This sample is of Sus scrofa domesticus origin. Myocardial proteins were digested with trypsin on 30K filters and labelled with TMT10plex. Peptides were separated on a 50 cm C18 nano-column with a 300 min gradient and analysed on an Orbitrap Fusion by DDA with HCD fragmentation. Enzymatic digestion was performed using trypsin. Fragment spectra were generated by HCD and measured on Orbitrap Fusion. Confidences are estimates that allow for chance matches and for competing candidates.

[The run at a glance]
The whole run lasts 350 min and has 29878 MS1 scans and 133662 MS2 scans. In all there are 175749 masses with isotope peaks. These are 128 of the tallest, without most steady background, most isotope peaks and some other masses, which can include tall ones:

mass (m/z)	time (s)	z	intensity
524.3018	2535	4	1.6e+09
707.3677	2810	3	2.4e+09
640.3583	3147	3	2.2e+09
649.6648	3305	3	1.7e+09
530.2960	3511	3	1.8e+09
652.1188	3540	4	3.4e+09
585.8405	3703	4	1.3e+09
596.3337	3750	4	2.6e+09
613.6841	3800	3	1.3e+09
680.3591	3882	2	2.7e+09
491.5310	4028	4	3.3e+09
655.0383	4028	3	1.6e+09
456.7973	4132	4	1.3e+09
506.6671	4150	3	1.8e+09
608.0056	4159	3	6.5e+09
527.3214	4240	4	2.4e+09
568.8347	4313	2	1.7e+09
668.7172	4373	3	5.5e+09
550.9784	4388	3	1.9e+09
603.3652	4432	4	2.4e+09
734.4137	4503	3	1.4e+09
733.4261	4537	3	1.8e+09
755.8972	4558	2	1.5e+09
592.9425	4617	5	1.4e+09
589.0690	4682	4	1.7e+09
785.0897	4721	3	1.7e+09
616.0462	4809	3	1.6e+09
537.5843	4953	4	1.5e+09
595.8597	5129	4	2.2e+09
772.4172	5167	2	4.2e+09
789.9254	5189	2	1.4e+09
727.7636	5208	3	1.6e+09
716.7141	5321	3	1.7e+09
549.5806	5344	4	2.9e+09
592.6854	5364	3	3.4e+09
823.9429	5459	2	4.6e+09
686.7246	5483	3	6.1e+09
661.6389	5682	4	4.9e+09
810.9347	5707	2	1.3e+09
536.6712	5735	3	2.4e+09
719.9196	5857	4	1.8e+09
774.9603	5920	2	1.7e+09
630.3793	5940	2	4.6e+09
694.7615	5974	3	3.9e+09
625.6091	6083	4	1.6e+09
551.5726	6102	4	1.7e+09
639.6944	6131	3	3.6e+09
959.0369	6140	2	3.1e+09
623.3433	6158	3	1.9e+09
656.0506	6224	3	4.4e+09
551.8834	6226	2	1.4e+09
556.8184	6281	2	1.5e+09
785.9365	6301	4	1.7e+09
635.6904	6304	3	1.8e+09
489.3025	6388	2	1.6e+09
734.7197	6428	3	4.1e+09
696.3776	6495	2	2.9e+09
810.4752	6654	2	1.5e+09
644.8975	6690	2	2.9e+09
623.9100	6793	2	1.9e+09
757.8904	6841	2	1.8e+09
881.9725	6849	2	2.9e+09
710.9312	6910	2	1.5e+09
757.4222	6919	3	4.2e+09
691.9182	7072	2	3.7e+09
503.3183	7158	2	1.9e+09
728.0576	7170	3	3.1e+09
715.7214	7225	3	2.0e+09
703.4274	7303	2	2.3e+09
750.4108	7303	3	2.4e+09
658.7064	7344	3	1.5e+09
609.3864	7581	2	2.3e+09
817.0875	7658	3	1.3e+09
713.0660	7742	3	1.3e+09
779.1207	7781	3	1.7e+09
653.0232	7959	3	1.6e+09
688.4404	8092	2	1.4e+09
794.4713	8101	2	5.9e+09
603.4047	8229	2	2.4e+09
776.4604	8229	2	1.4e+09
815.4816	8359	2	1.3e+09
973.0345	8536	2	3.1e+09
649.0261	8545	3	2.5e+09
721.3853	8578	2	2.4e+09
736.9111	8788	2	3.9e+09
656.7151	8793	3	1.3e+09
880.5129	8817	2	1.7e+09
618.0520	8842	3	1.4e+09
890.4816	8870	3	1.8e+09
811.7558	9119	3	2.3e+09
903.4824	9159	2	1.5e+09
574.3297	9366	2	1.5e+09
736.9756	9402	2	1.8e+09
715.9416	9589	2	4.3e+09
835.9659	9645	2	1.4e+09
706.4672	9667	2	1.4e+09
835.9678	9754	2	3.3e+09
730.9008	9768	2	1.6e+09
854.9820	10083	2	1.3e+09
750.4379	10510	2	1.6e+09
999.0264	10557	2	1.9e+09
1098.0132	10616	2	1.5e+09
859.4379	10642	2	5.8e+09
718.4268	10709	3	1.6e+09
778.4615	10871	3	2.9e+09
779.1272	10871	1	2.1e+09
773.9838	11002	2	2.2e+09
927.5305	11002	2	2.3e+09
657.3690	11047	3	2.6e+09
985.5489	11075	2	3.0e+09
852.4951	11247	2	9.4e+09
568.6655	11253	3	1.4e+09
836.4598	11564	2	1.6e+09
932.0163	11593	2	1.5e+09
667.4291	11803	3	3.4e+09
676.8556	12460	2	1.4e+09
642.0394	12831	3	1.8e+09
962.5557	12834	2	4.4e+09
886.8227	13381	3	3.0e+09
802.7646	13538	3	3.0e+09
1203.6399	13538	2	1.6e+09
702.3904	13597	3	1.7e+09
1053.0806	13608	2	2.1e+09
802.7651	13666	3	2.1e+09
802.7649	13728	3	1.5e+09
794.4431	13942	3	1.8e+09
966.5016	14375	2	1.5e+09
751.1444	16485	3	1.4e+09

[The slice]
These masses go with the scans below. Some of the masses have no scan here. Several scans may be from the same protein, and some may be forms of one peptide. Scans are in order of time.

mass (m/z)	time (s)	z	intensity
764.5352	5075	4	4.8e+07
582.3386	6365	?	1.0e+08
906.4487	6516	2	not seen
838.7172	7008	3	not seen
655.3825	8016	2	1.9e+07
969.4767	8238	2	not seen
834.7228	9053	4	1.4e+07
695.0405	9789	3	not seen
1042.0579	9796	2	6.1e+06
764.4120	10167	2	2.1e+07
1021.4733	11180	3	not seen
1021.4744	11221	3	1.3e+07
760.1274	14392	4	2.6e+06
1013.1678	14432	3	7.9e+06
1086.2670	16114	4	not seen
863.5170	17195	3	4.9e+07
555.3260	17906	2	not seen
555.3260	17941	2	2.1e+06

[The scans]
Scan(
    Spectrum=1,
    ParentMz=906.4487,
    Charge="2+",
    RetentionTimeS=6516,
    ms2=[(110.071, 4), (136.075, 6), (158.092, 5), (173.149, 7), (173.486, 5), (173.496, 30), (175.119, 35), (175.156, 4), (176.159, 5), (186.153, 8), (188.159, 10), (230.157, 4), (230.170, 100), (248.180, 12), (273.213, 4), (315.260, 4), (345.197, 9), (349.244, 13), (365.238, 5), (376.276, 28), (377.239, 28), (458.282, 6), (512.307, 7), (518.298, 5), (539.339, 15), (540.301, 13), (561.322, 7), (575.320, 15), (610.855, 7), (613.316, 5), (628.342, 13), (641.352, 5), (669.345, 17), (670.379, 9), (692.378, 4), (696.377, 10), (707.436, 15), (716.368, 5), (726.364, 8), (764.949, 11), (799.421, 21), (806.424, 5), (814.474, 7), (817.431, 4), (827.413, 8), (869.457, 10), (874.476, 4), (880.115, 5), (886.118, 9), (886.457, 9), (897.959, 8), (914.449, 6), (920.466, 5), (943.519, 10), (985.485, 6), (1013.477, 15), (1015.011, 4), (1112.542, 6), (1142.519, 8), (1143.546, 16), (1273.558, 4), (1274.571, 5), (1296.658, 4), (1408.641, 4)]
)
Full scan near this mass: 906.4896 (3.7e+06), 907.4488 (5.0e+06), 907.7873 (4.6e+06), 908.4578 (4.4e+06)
Possible identities:
- [TMT6plex]-FYEGTADEMYK[TMT6plex] - confident
Peak annotations: 136.075 immonium Y | 230.170 cleaved tag | 349.244 a1 | 376.276 y1 | 377.239 b1 | 512.307 a2 | 539.339 y2 | 540.301 b2 | 641.352 a3 | 669.345 b3 | 670.379 y3 | 726.364 b4 | 799.421 y4 | 827.413 b5 | 914.449 y5 | 985.485 y6 | 1013.477 b7 | 1142.519 b8 | 1143.546 y8 | 1273.558 b9 | 1274.571 b9+i

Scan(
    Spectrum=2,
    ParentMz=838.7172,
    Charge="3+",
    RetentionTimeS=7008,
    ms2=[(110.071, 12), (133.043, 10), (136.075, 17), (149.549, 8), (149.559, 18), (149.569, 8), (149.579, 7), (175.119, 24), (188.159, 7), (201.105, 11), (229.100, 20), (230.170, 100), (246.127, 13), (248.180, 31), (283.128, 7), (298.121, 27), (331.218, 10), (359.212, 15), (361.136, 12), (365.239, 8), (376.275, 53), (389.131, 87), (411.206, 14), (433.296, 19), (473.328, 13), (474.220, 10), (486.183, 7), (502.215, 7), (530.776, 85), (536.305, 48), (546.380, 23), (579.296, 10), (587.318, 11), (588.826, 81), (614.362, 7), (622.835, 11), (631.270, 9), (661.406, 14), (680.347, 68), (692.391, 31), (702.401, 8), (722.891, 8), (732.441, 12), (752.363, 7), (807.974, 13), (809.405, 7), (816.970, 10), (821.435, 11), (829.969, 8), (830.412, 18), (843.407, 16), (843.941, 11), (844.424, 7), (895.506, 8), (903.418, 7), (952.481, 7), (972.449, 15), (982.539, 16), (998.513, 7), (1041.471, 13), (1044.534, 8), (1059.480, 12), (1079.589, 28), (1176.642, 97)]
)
Possible identities: not identified

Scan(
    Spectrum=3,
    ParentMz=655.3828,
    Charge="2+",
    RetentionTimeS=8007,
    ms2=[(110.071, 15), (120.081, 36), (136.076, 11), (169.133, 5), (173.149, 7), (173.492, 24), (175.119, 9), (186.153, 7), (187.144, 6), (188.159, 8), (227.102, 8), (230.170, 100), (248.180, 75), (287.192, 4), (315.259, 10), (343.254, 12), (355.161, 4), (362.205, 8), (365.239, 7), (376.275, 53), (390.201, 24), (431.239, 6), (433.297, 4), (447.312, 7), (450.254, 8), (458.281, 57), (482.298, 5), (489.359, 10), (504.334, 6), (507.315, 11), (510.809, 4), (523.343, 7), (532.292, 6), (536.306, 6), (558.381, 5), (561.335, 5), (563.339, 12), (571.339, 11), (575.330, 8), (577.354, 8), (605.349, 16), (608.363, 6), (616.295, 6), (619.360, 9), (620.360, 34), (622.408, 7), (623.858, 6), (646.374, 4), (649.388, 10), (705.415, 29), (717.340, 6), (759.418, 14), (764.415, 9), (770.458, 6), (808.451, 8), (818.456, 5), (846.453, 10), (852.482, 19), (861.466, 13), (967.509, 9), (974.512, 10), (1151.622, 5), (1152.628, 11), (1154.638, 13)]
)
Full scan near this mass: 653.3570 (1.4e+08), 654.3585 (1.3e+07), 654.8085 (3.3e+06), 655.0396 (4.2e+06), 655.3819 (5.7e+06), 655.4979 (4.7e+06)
Possible identities:
- [TMT6plex]-LDFPTMK[TMT6plex] - confident
Peak annotations: 120.081 immonium F | 230.170 cleaved tag | 315.259 a1 | 343.254 b1 | 376.275 y1 | 458.281 b2 | 507.315 y2 | 577.354 a3 | 605.349 b3 | 608.363 y3 | 646.374 precursor-H2O²⁺ | 705.415 y4 | 852.482 y5 | 967.509 y6

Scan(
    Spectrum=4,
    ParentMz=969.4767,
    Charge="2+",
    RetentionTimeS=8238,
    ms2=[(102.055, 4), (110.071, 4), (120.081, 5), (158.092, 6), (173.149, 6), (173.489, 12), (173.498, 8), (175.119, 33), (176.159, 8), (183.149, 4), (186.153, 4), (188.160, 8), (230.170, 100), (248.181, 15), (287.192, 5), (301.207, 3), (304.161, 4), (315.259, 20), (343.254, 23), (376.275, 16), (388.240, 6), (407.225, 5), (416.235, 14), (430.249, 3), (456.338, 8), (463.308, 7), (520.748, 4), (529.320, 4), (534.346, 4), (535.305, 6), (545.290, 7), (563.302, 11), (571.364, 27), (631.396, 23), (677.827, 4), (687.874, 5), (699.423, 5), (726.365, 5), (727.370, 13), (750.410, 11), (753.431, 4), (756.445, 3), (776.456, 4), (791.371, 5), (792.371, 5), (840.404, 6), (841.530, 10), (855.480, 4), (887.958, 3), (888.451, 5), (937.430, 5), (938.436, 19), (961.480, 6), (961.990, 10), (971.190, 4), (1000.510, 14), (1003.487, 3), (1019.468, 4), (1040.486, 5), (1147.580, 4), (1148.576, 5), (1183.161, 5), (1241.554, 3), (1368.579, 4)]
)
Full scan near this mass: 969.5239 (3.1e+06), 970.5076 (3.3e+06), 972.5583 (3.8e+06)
Possible identities:
- [TMT6plex]-ILDQGEDFPASEMTR - confident
Peak annotations: 102.055 immonium E | 120.081 immonium F | 158.092 y1-NH3 | 175.119 y1 | 230.170 cleaved tag | 315.259 a1 | 343.254 b1 | 456.338 b2 | 571.364 b3 | 699.423 b4 | 756.445 b5 | 791.371 y7 | 938.436 y8 | 1000.510 b7 | 1147.580 b8

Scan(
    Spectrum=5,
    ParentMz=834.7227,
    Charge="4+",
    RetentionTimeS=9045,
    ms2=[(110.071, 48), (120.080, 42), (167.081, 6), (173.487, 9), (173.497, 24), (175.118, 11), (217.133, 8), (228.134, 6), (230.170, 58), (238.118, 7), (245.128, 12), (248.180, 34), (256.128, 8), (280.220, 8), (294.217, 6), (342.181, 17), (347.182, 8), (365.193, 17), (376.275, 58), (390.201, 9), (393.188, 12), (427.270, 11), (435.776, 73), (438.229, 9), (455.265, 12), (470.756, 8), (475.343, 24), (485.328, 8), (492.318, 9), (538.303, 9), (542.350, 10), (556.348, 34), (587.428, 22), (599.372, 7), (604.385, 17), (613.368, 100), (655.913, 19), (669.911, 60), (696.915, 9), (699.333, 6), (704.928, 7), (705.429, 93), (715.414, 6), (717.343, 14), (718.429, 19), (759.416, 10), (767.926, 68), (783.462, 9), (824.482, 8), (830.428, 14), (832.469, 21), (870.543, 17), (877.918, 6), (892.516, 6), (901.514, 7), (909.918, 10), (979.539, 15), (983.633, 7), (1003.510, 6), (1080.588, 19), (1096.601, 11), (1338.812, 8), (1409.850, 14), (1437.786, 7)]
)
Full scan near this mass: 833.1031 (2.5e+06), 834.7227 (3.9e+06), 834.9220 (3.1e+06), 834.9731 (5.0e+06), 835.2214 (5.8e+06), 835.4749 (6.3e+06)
Possible identities:
- [TMT6plex]-K[TMT6plex]PADLQNLAPGTHPPFITFNNEVK[TMT6plex] - confident
Peak annotations: 110.071 immonium H | 120.080 immonium F | 217.133 int(PF-CO) | 228.134 int(NL) | 230.170 cleaved tag | 238.118 int(PGT-H2O) | 245.128 int(PF) | 256.128 int(PGT) | 294.217 b1²⁺ | 342.181 int(PPF) | 376.275 y1 | 393.188 int(PGTH) | 435.776 b4²⁺ | 455.265 int(PPFI) | 475.343 y2 | 492.318 b5²⁺ | 556.348 b6²⁺ | 587.428 b1 | 604.385 y3 | 613.368 b7²⁺ | 669.911 b8²⁺ | 696.915 b9-NH3²⁺ | 705.429 b9²⁺ | 718.429 y4 | 759.416 y11-NH3²⁺ | 767.926 y11²⁺ | 824.482 b12-NH3²⁺ | 832.469 y5 | 870.543 b4 | 892.516 b13-H2O²⁺ | 901.514 b13²⁺ | 979.539 y6 | 983.633 b5 | 1080.588 y7 | 1338.812 b8 | 1409.850 b9 | 1437.786 y10

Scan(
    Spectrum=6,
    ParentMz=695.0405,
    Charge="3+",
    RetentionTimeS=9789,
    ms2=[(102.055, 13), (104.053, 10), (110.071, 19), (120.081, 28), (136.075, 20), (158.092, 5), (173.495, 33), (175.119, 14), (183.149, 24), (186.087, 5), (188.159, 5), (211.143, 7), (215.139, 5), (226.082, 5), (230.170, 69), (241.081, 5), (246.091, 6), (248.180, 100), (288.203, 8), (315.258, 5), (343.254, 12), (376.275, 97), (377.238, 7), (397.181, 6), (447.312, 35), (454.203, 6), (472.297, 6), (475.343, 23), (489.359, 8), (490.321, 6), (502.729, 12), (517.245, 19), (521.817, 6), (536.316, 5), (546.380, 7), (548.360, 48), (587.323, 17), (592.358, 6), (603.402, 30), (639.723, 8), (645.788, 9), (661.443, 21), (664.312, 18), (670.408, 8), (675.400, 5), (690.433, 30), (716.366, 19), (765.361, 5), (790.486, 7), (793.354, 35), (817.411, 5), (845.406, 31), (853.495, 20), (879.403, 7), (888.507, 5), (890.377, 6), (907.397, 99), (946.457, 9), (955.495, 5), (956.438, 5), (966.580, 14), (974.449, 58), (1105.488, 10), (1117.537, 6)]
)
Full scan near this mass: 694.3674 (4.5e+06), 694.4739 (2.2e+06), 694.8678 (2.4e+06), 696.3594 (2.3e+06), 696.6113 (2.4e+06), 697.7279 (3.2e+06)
Possible identities:
- [TMT6plex]-DGDFENPILYSGAVK[TMT6plex] - confident
Peak annotations: 102.055 immonium E | 120.081 immonium F | 136.075 immonium Y | 230.170 cleaved tag | 376.275 y1 | 475.343 y2 | 517.245 b3 | 546.380 y3 | 603.402 y4 | 664.312 b4 | 690.433 y5 | 765.361 a5 | 793.354 b5 | 853.495 y6 | 879.403 a6 | 890.377 b6-NH3 | 907.397 b6 | 966.580 y7 | 1117.537 b8
Looks chimeric with: [TMT6plex]-LEDEEEMNAELTAK[TMT6plex] (3+), giving 447.312 y2 | 472.297 b2 | 548.360 y3 | 587.323 b3 | 661.443 y4 | 716.366 b4 | 790.486 y5 | 845.406 b5 | 974.449 b6 | 1105.488 b7

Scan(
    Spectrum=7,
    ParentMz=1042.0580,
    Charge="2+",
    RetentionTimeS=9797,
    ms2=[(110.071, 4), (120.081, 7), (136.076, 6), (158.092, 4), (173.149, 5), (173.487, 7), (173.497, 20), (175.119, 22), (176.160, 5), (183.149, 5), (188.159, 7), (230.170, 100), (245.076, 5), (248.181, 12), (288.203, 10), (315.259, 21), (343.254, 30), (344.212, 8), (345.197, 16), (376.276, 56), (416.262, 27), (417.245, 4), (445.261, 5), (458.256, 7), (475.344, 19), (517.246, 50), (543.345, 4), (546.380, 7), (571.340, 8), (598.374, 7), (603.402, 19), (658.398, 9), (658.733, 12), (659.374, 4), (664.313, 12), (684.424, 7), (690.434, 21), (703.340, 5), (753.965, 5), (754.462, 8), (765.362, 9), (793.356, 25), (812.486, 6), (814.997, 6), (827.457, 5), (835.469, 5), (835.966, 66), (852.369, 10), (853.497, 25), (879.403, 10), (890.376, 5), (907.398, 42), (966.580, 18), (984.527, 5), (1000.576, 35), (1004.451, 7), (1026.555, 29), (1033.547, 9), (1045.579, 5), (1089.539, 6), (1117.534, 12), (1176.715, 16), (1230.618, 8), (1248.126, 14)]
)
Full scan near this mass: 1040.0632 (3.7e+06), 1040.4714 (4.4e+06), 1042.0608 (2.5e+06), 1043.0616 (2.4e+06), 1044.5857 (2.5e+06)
Same neutral mass as scan 6, in a different charge state and at about the same time. The peaks in common include scan 6's b8, y1, y2, y3, y4, y5, y6 and y7.
Possible identities:
- [TMT6plex]-DGDFENPILYSGAVK[TMT6plex] - confident
Peak annotations: 120.081 immonium F | 136.076 immonium Y | 230.170 cleaved tag | 345.197 b1 | 376.276 y1 | 475.344 y2 | 517.246 b3 | 546.380 y3 | 603.402 y4 | 664.313 b4 | 690.434 y5 | 765.362 a5 | 793.356 b5 | 853.497 y6 | 879.403 a6 | 890.376 b6-NH3 | 907.398 b6 | 966.580 y7 | 1004.451 b7 | 1033.547 precursor-NH3²⁺ | 1089.539 a8 | 1117.534 b8 | 1176.715 y9 | 1230.618 b9

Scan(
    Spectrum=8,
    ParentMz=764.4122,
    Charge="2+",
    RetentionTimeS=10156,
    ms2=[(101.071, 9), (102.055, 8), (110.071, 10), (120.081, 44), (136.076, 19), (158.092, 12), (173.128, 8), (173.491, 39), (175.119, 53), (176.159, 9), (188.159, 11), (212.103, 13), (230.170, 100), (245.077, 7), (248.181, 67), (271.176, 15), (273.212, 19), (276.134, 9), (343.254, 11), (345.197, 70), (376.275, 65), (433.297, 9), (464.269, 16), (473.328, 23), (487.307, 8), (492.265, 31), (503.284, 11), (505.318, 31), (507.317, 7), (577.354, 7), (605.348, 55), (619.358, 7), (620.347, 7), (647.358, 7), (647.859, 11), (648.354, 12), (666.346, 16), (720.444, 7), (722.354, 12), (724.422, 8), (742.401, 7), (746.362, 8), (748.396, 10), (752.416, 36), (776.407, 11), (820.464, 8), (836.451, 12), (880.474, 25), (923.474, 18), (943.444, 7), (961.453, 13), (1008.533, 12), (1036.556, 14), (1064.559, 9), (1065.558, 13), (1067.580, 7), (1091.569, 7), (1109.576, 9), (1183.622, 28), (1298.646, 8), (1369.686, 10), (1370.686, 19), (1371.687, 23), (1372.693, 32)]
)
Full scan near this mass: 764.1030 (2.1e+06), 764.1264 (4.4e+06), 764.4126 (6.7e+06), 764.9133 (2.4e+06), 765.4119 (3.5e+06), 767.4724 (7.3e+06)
Possible identities:
- [TMT6plex]-DFLFQQTMLR - confident
Peak annotations: 101.071 immonium Q | 120.081 immonium F | 158.092 y1-NH3 | 175.119 y1 | 230.170 cleaved tag | 271.176 y2-NH3 | 345.197 b1 | 464.269 a2 | 492.265 b2 | 577.354 a3 | 605.348 b3 | 648.354 y5 | 724.422 a4 | 752.416 b4 | 776.407 y6 | 880.474 b5 | 923.474 y7 | 1008.533 b6 | 1036.556 y8 | 1091.569 b7-H2O | 1109.576 b7 | 1183.622 y9

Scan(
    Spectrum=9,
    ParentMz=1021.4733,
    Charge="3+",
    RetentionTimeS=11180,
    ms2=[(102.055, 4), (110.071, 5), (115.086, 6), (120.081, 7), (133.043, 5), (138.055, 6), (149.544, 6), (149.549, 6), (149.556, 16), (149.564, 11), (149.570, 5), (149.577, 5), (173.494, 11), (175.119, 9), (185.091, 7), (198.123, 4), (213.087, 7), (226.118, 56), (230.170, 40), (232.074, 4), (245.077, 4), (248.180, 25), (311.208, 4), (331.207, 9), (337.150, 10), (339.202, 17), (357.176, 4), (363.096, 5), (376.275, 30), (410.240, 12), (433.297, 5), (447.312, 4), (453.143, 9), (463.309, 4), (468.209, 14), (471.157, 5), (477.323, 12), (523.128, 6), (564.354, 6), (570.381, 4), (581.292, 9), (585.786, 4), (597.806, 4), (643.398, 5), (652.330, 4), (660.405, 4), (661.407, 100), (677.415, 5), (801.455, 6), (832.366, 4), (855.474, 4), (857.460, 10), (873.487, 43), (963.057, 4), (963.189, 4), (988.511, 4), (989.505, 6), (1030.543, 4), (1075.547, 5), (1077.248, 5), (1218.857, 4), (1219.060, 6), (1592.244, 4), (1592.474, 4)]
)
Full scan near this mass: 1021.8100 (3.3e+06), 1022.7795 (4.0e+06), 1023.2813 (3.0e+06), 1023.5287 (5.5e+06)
Possible identities:
- [Acetyl]-AEPQLASSGLTDEAALAC[Carbamidomethyl]C[Carbamidomethyl]SDPDPSTK[TMT6plex] - fairly confident
Peak annotations: 102.055 immonium E | 133.043 immonium C(cam) | 230.170 cleaved tag | 331.207 y4²⁺ | 339.202 int(PQL) | 363.096 int(C[Carbamidomethyl]SD) | 376.275 y1 | 410.240 int(PQLA) | 468.209 b4 | 477.323 y2 | 523.128 int(C[Carbamidomethyl]C[Carbamidomethyl]SD) | 564.354 y3 | 581.292 b5 | 643.398 y4-H2O | 652.330 b6 | 661.407 y4 | 855.474 y6-H2O | 873.487 y6 | 988.511 y7 | 1075.547 y8

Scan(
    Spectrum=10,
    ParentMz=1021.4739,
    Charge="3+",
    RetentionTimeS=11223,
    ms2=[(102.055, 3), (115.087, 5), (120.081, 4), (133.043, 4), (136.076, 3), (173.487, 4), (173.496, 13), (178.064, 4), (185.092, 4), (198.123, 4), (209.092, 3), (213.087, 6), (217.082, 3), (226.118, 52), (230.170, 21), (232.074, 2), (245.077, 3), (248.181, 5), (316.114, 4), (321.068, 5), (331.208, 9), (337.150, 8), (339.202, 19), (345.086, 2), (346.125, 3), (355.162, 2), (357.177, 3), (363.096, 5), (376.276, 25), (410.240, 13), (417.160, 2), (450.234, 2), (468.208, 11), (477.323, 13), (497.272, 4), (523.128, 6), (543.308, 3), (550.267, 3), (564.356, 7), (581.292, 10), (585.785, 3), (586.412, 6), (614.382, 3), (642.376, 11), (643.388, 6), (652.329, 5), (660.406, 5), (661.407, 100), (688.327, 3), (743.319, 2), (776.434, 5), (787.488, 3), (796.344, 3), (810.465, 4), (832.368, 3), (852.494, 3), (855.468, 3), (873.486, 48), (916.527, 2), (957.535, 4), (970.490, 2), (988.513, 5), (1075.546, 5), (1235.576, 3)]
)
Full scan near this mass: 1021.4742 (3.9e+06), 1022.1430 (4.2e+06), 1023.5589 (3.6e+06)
The same precursor as scan 9. Recurring here: scan 9's y1, y2, y3, y4, y4²⁺, y6, y7 and y8.
Possible identities:
- [Acetyl]-AEPQLASSGLTDEAALAC[Carbamidomethyl]C[Carbamidomethyl]SDPDPSTK[TMT6plex] - fairly confident
Peak annotations: 102.055 immonium E | 133.043 immonium C(cam) | 185.092 int(PS) | 198.123 int(PQ-CO) | 213.087 int(DP) | 217.082 int(TD) | 226.118 int(PQ) | 230.170 cleaved tag | 232.074 int(AC[Carbamidomethyl]) | 245.077 int(DE) | 316.114 int(DEA) | 321.068 int(C[Carbamidomethyl]C[Carbamidomethyl]) | 331.208 y4²⁺ | 337.150 int(EPQ-H2O) | 339.202 int(PQL) | 345.086 int(C[Carbamidomethyl]SD-H2O) | 346.125 int(TDE) | 355.162 int(EPQ) | 363.096 int(C[Carbamidomethyl]SD) | 376.276 y1 | 410.240 int(PQLA) | 417.160 int(TDEA) | 468.208 b4 | 477.323 y2 | 497.272 int(PQLAS) | 523.128 int(C[Carbamidomethyl]C[Carbamidomethyl]SD) | 564.356 y3 | 581.292 b5 | 652.329 b6 | 661.407 y4 | 776.434 y5 | 873.486 y6 | 988.513 y7 | 1075.546 y8 | 1235.576 y9

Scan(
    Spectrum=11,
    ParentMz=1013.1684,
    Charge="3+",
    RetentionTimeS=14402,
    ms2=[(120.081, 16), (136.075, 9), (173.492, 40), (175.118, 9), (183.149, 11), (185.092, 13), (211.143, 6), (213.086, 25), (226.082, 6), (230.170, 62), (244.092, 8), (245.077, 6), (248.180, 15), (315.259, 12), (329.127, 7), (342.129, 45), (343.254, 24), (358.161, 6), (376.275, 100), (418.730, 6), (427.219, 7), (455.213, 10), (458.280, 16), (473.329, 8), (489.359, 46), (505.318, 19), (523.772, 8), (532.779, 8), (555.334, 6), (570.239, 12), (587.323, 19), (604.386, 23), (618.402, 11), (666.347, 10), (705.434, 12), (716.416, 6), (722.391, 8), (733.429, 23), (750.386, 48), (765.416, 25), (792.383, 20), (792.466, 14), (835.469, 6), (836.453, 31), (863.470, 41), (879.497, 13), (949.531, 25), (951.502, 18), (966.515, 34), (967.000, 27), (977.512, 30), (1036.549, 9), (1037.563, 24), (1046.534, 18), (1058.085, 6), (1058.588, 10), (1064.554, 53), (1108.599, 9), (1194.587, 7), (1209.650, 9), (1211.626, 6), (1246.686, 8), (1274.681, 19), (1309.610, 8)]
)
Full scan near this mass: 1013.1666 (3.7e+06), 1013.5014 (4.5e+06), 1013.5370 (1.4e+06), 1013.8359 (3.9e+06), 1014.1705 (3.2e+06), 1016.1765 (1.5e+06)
Possible identities:
- [TMT6plex]-LDEYLNSPLPDEIDENSMEDIK[TMT6plex] - confident
Peak annotations: 136.075 immonium Y | 183.149 int(PL-CO) | 185.092 int(SP) | 211.143 int(PL) | 213.086 int(PD) | 226.082 int(EN-H2O) | 230.170 cleaved tag | 244.092 int(EN) | 245.077 int(DE) | 315.259 a1 | 342.129 int(PDE) | 343.254 b1 | 358.161 int(DEI) | 376.275 y1 | 455.213 int(LPDE) | 458.280 b2 | 489.359 y2 | 570.239 int(PDEID) | 587.323 b3 | 604.386 y3 | 722.391 a4 | 733.429 y4 | 750.386 b4 | 835.469 a5 | 863.470 b5 | 951.502 y6 | 977.512 b6 | 1036.549 a7 | 1046.534 b7-H2O | 1064.554 b7 | 1194.587 y8 | 1246.686 a9 | 1274.681 b9 | 1309.610 y9

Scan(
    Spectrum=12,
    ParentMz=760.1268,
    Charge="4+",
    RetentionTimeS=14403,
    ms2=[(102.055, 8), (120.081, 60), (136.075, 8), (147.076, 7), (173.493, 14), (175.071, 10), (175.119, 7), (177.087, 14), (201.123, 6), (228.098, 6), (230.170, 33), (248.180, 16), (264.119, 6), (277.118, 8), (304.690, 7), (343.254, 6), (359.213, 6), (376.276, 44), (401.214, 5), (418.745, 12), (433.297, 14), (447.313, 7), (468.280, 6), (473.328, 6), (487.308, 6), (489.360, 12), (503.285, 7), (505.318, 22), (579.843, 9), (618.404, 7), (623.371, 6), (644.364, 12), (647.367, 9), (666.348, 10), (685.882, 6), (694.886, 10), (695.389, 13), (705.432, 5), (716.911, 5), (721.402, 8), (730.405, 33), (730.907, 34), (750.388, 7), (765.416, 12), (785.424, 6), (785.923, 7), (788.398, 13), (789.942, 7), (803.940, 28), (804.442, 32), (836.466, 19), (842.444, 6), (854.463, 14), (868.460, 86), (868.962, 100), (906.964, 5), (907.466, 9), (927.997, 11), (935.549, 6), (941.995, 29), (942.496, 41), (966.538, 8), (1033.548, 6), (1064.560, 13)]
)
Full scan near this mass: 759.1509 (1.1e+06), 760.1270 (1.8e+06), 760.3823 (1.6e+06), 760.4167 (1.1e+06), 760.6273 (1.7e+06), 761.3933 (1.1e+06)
Same neutral mass as scan 11, at another charge and at about the same time. Shared peaks include scan 11's b1, b4, y1 and y2.
Possible identities:
- [TMT6plex]-LDEYLNSPLPDEIDENSMEDIK[TMT6plex] - tentative
Peak annotations: 102.055 immonium E | 136.075 immonium Y | 230.170 cleaved tag | 343.254 b1 | 376.276 y1 | 489.360 y2 | 750.388 b4

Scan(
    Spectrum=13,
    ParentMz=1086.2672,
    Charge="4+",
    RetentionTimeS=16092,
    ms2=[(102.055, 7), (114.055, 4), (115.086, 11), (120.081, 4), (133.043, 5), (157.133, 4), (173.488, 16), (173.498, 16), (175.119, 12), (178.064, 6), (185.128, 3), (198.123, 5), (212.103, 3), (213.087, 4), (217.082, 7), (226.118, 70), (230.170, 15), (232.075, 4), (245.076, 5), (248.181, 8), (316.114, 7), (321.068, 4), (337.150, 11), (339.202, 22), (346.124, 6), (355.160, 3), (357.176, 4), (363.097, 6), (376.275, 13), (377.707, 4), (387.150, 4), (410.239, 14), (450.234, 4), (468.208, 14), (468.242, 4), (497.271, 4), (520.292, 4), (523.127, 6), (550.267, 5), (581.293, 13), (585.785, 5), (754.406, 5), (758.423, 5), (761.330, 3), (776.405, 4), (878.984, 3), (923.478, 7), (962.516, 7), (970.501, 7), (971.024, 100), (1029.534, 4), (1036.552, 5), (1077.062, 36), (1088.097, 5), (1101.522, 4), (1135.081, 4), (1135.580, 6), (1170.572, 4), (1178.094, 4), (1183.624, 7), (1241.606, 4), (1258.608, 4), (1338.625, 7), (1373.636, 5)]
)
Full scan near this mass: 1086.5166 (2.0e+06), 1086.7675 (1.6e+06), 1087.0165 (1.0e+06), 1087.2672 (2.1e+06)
Relative to scan 10, the neutral mass is about 1279.64 Da heavier. Shared peaks include that scan's b4 and b5. Moved by the same mass, divided by the ion's charge: that scan's y4²⁺ to 971.024 (y14²⁺ here).
Possible identities:
- [Acetyl]-AEPQLASSGLTDEAALAC[Carbamidomethyl]C[Carbamidomethyl]SDPDPSTK[TMT6plex]DFLFQQTMLR - fairly confident
Peak annotations: 102.055 immonium E | 114.055 b1 | 120.081 immonium F | 133.043 immonium C(cam) | 175.119 y1 | 230.170 cleaved tag | 316.114 int(DEA) | 337.150 int(EPQ-H2O) | 339.202 int(PQL) | 346.124 int(TDE) | 355.160 int(EPQ) | 363.097 int(C[Carbamidomethyl]SD) | 387.150 int(DEAA) | 410.239 int(PQLA) | 468.208 b4 | 468.242 int(EPQL) | 497.271 int(PQLAS) | 520.292 y4 | 523.127 int(C[Carbamidomethyl]C[Carbamidomethyl]SD) | 581.293 b5 | 758.423 int(PSTK[TMT6plex]D) | 776.405 y6 | 878.984 y12²⁺ | 923.478 y7 | 962.516 y14-NH3²⁺ | 971.024 y14²⁺ | 1036.552 y8 | 1077.062 y16²⁺ | 1178.094 y18²⁺ | 1183.624 y9 | 1373.636 y21²⁺

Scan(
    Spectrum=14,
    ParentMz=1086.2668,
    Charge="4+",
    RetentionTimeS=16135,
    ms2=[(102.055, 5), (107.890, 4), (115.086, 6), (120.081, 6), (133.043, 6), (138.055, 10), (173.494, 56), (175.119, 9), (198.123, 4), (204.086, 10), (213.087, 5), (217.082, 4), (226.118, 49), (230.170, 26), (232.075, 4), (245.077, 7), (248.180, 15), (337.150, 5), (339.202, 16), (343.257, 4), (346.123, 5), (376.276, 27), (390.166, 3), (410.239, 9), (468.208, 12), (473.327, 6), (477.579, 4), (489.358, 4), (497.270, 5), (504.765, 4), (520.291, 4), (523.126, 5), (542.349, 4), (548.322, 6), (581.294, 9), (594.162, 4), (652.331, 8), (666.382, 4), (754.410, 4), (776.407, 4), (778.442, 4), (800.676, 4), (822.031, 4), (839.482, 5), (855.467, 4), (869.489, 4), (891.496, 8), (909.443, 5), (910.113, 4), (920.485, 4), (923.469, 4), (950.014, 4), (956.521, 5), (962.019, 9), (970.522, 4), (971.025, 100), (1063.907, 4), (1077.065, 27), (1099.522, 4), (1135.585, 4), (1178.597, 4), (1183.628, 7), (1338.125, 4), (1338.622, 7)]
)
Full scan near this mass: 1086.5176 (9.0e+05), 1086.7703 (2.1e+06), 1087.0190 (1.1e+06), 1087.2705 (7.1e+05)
The same precursor as scan 13. Recurring here: that scan's b5, y1, y4, y6, y7, y9, y14²⁺ and y16²⁺.
Possible identities:
- [Acetyl]-AEPQLASSGLTDEAALAC[Carbamidomethyl]C[Carbamidomethyl]SDPDPSTK[TMT6plex]DFLFQQTMLR - fairly confident
Peak annotations: 102.055 immonium E | 120.081 immonium F | 133.043 immonium C(cam) | 175.119 y1 | 230.170 cleaved tag | 339.202 int(PQL) | 346.123 int(TDE) | 410.239 int(PQLA) | 468.208 b4 | 497.270 int(PQLAS) | 520.291 y4 | 523.126 int(C[Carbamidomethyl]C[Carbamidomethyl]SD) | 581.294 b5 | 652.331 b6 | 776.407 y6 | 923.469 y7 | 962.019 y14-H2O²⁺ | 971.025 y14²⁺ | 1077.065 y16²⁺ | 1183.628 y9 | 1338.125 y20²⁺ | 1338.622 y20²⁺+i

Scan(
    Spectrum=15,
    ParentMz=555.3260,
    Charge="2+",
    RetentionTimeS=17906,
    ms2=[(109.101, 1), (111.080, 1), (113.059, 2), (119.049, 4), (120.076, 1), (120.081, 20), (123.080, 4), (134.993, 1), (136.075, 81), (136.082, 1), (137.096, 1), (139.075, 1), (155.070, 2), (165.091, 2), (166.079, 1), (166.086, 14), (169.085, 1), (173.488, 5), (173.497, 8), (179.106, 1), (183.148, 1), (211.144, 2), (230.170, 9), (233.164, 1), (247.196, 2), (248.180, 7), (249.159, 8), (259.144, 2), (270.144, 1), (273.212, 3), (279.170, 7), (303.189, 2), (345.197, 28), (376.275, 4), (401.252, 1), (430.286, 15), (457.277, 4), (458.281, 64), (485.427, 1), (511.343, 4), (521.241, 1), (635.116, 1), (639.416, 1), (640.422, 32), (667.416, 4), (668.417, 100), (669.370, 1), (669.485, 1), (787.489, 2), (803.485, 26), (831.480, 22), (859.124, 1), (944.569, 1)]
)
Possible identities:
- [TMT6plex]-DLPLYLF - fairly confident
Peak annotations: 120.081 immonium F | 136.075 immonium Y | 166.086 y1 | 183.148 int(LP-CO) | 211.144 int(LP) | 230.170 cleaved tag | 279.170 y2 | 345.197 b1 | 430.286 a2 | 458.281 b2 | 640.422 a4 | 668.417 b4 | 803.485 a5 | 831.480 b5 | 944.569 b6

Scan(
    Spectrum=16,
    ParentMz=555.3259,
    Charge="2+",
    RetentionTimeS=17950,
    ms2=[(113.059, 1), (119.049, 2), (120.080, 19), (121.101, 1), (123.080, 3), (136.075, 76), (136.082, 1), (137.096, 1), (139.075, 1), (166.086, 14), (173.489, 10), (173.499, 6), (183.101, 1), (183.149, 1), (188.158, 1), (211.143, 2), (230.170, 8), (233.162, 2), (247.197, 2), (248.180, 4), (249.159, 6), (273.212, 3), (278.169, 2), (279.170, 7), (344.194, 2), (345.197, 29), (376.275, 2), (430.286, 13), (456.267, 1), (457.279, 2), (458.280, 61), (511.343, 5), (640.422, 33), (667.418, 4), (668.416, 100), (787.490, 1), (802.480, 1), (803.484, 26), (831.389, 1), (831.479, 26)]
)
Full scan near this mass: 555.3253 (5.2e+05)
The same precursor as scan 15. Recurring here: that scan's b1, b2, b4, b5, y1 and y2.
Possible identities:
- [TMT6plex]-DLPLYLF - confident
Peak annotations: 120.080 immonium F | 136.075 immonium Y | 166.086 y1 | 183.149 int(LP-CO) | 211.143 int(LP) | 230.170 cleaved tag | 279.170 y2 | 345.197 b1 | 430.286 a2 | 458.280 b2 | 640.422 a4 | 668.416 b4 | 803.484 a5 | 831.479 b5

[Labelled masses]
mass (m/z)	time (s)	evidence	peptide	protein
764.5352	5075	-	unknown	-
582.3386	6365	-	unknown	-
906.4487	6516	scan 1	[TMT6plex]-FYEGTADEMYK[TMT6plex]	Metallo-beta-lactamase domain-containing protein (A0A8D1FR05)
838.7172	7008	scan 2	unknown	-
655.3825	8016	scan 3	[TMT6plex]-LDFPTMK[TMT6plex]	GLO1
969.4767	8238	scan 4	[TMT6plex]-ILDQGEDFPASEMTR	ERP29
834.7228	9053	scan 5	[TMT6plex]-K[TMT6plex]PADLQNLAPGTHPPFITFNNEVK[TMT6plex]	CLIC4
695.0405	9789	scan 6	[TMT6plex]-DGDFENPILYSGAVK[TMT6plex]	ERP29
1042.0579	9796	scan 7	[TMT6plex]-DGDFENPILYSGAVK[TMT6plex]	ERP29
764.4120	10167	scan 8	[TMT6plex]-DFLFQQTMLR	GLO1
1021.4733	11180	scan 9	[Acetyl]-AEPQLASSGLTDEAALAC[Carbamidomethyl]C[Carbamidomethyl]SDPDPSTK[TMT6plex]	GLO1
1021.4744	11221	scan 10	[Acetyl]-AEPQLASSGLTDEAALAC[Carbamidomethyl]C[Carbamidomethyl]SDPDPSTK[TMT6plex]	GLO1
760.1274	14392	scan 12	[TMT6plex]-LDEYLNSPLPDEIDENSMEDIK[TMT6plex] (uncertain)	CLIC4, if the peptide is right
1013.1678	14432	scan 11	[TMT6plex]-LDEYLNSPLPDEIDENSMEDIK[TMT6plex]	CLIC4
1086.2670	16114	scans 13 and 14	[Acetyl]-AEPQLASSGLTDEAALAC[Carbamidomethyl]C[Carbamidomethyl]SDPDPSTK[TMT6plex]DFLFQQTMLR	GLO1
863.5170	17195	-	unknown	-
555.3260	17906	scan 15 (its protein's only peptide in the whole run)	[TMT6plex]-DLPLYLF	RBKS (rests on one peptide)
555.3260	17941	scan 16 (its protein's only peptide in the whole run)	[TMT6plex]-DLPLYLF	RBKS (rests on one peptide)

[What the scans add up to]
- Scans 3, 8, 9, 10, 13 and 14: 4 peptides of Lactoylglutathione lyase (GLO1, A0A0B8RTN5). These scans cover residues 2-38 and 61-67 of its 184 residues.
- Scans 4, 6 and 7: 2 peptides of Endoplasmic reticulum resident protein 29 (ERP29, F1RJM2). These scans cover residues 123-137 and 209-223 of its 261 residues.
- Scans 5 and 11: 2 peptides of Chloride intracellular channel protein (CLIC4, A0A0B8RZN4). These scans cover residues 62-85 and 151-172 of its 253 residues. Scan 12 may belong here too.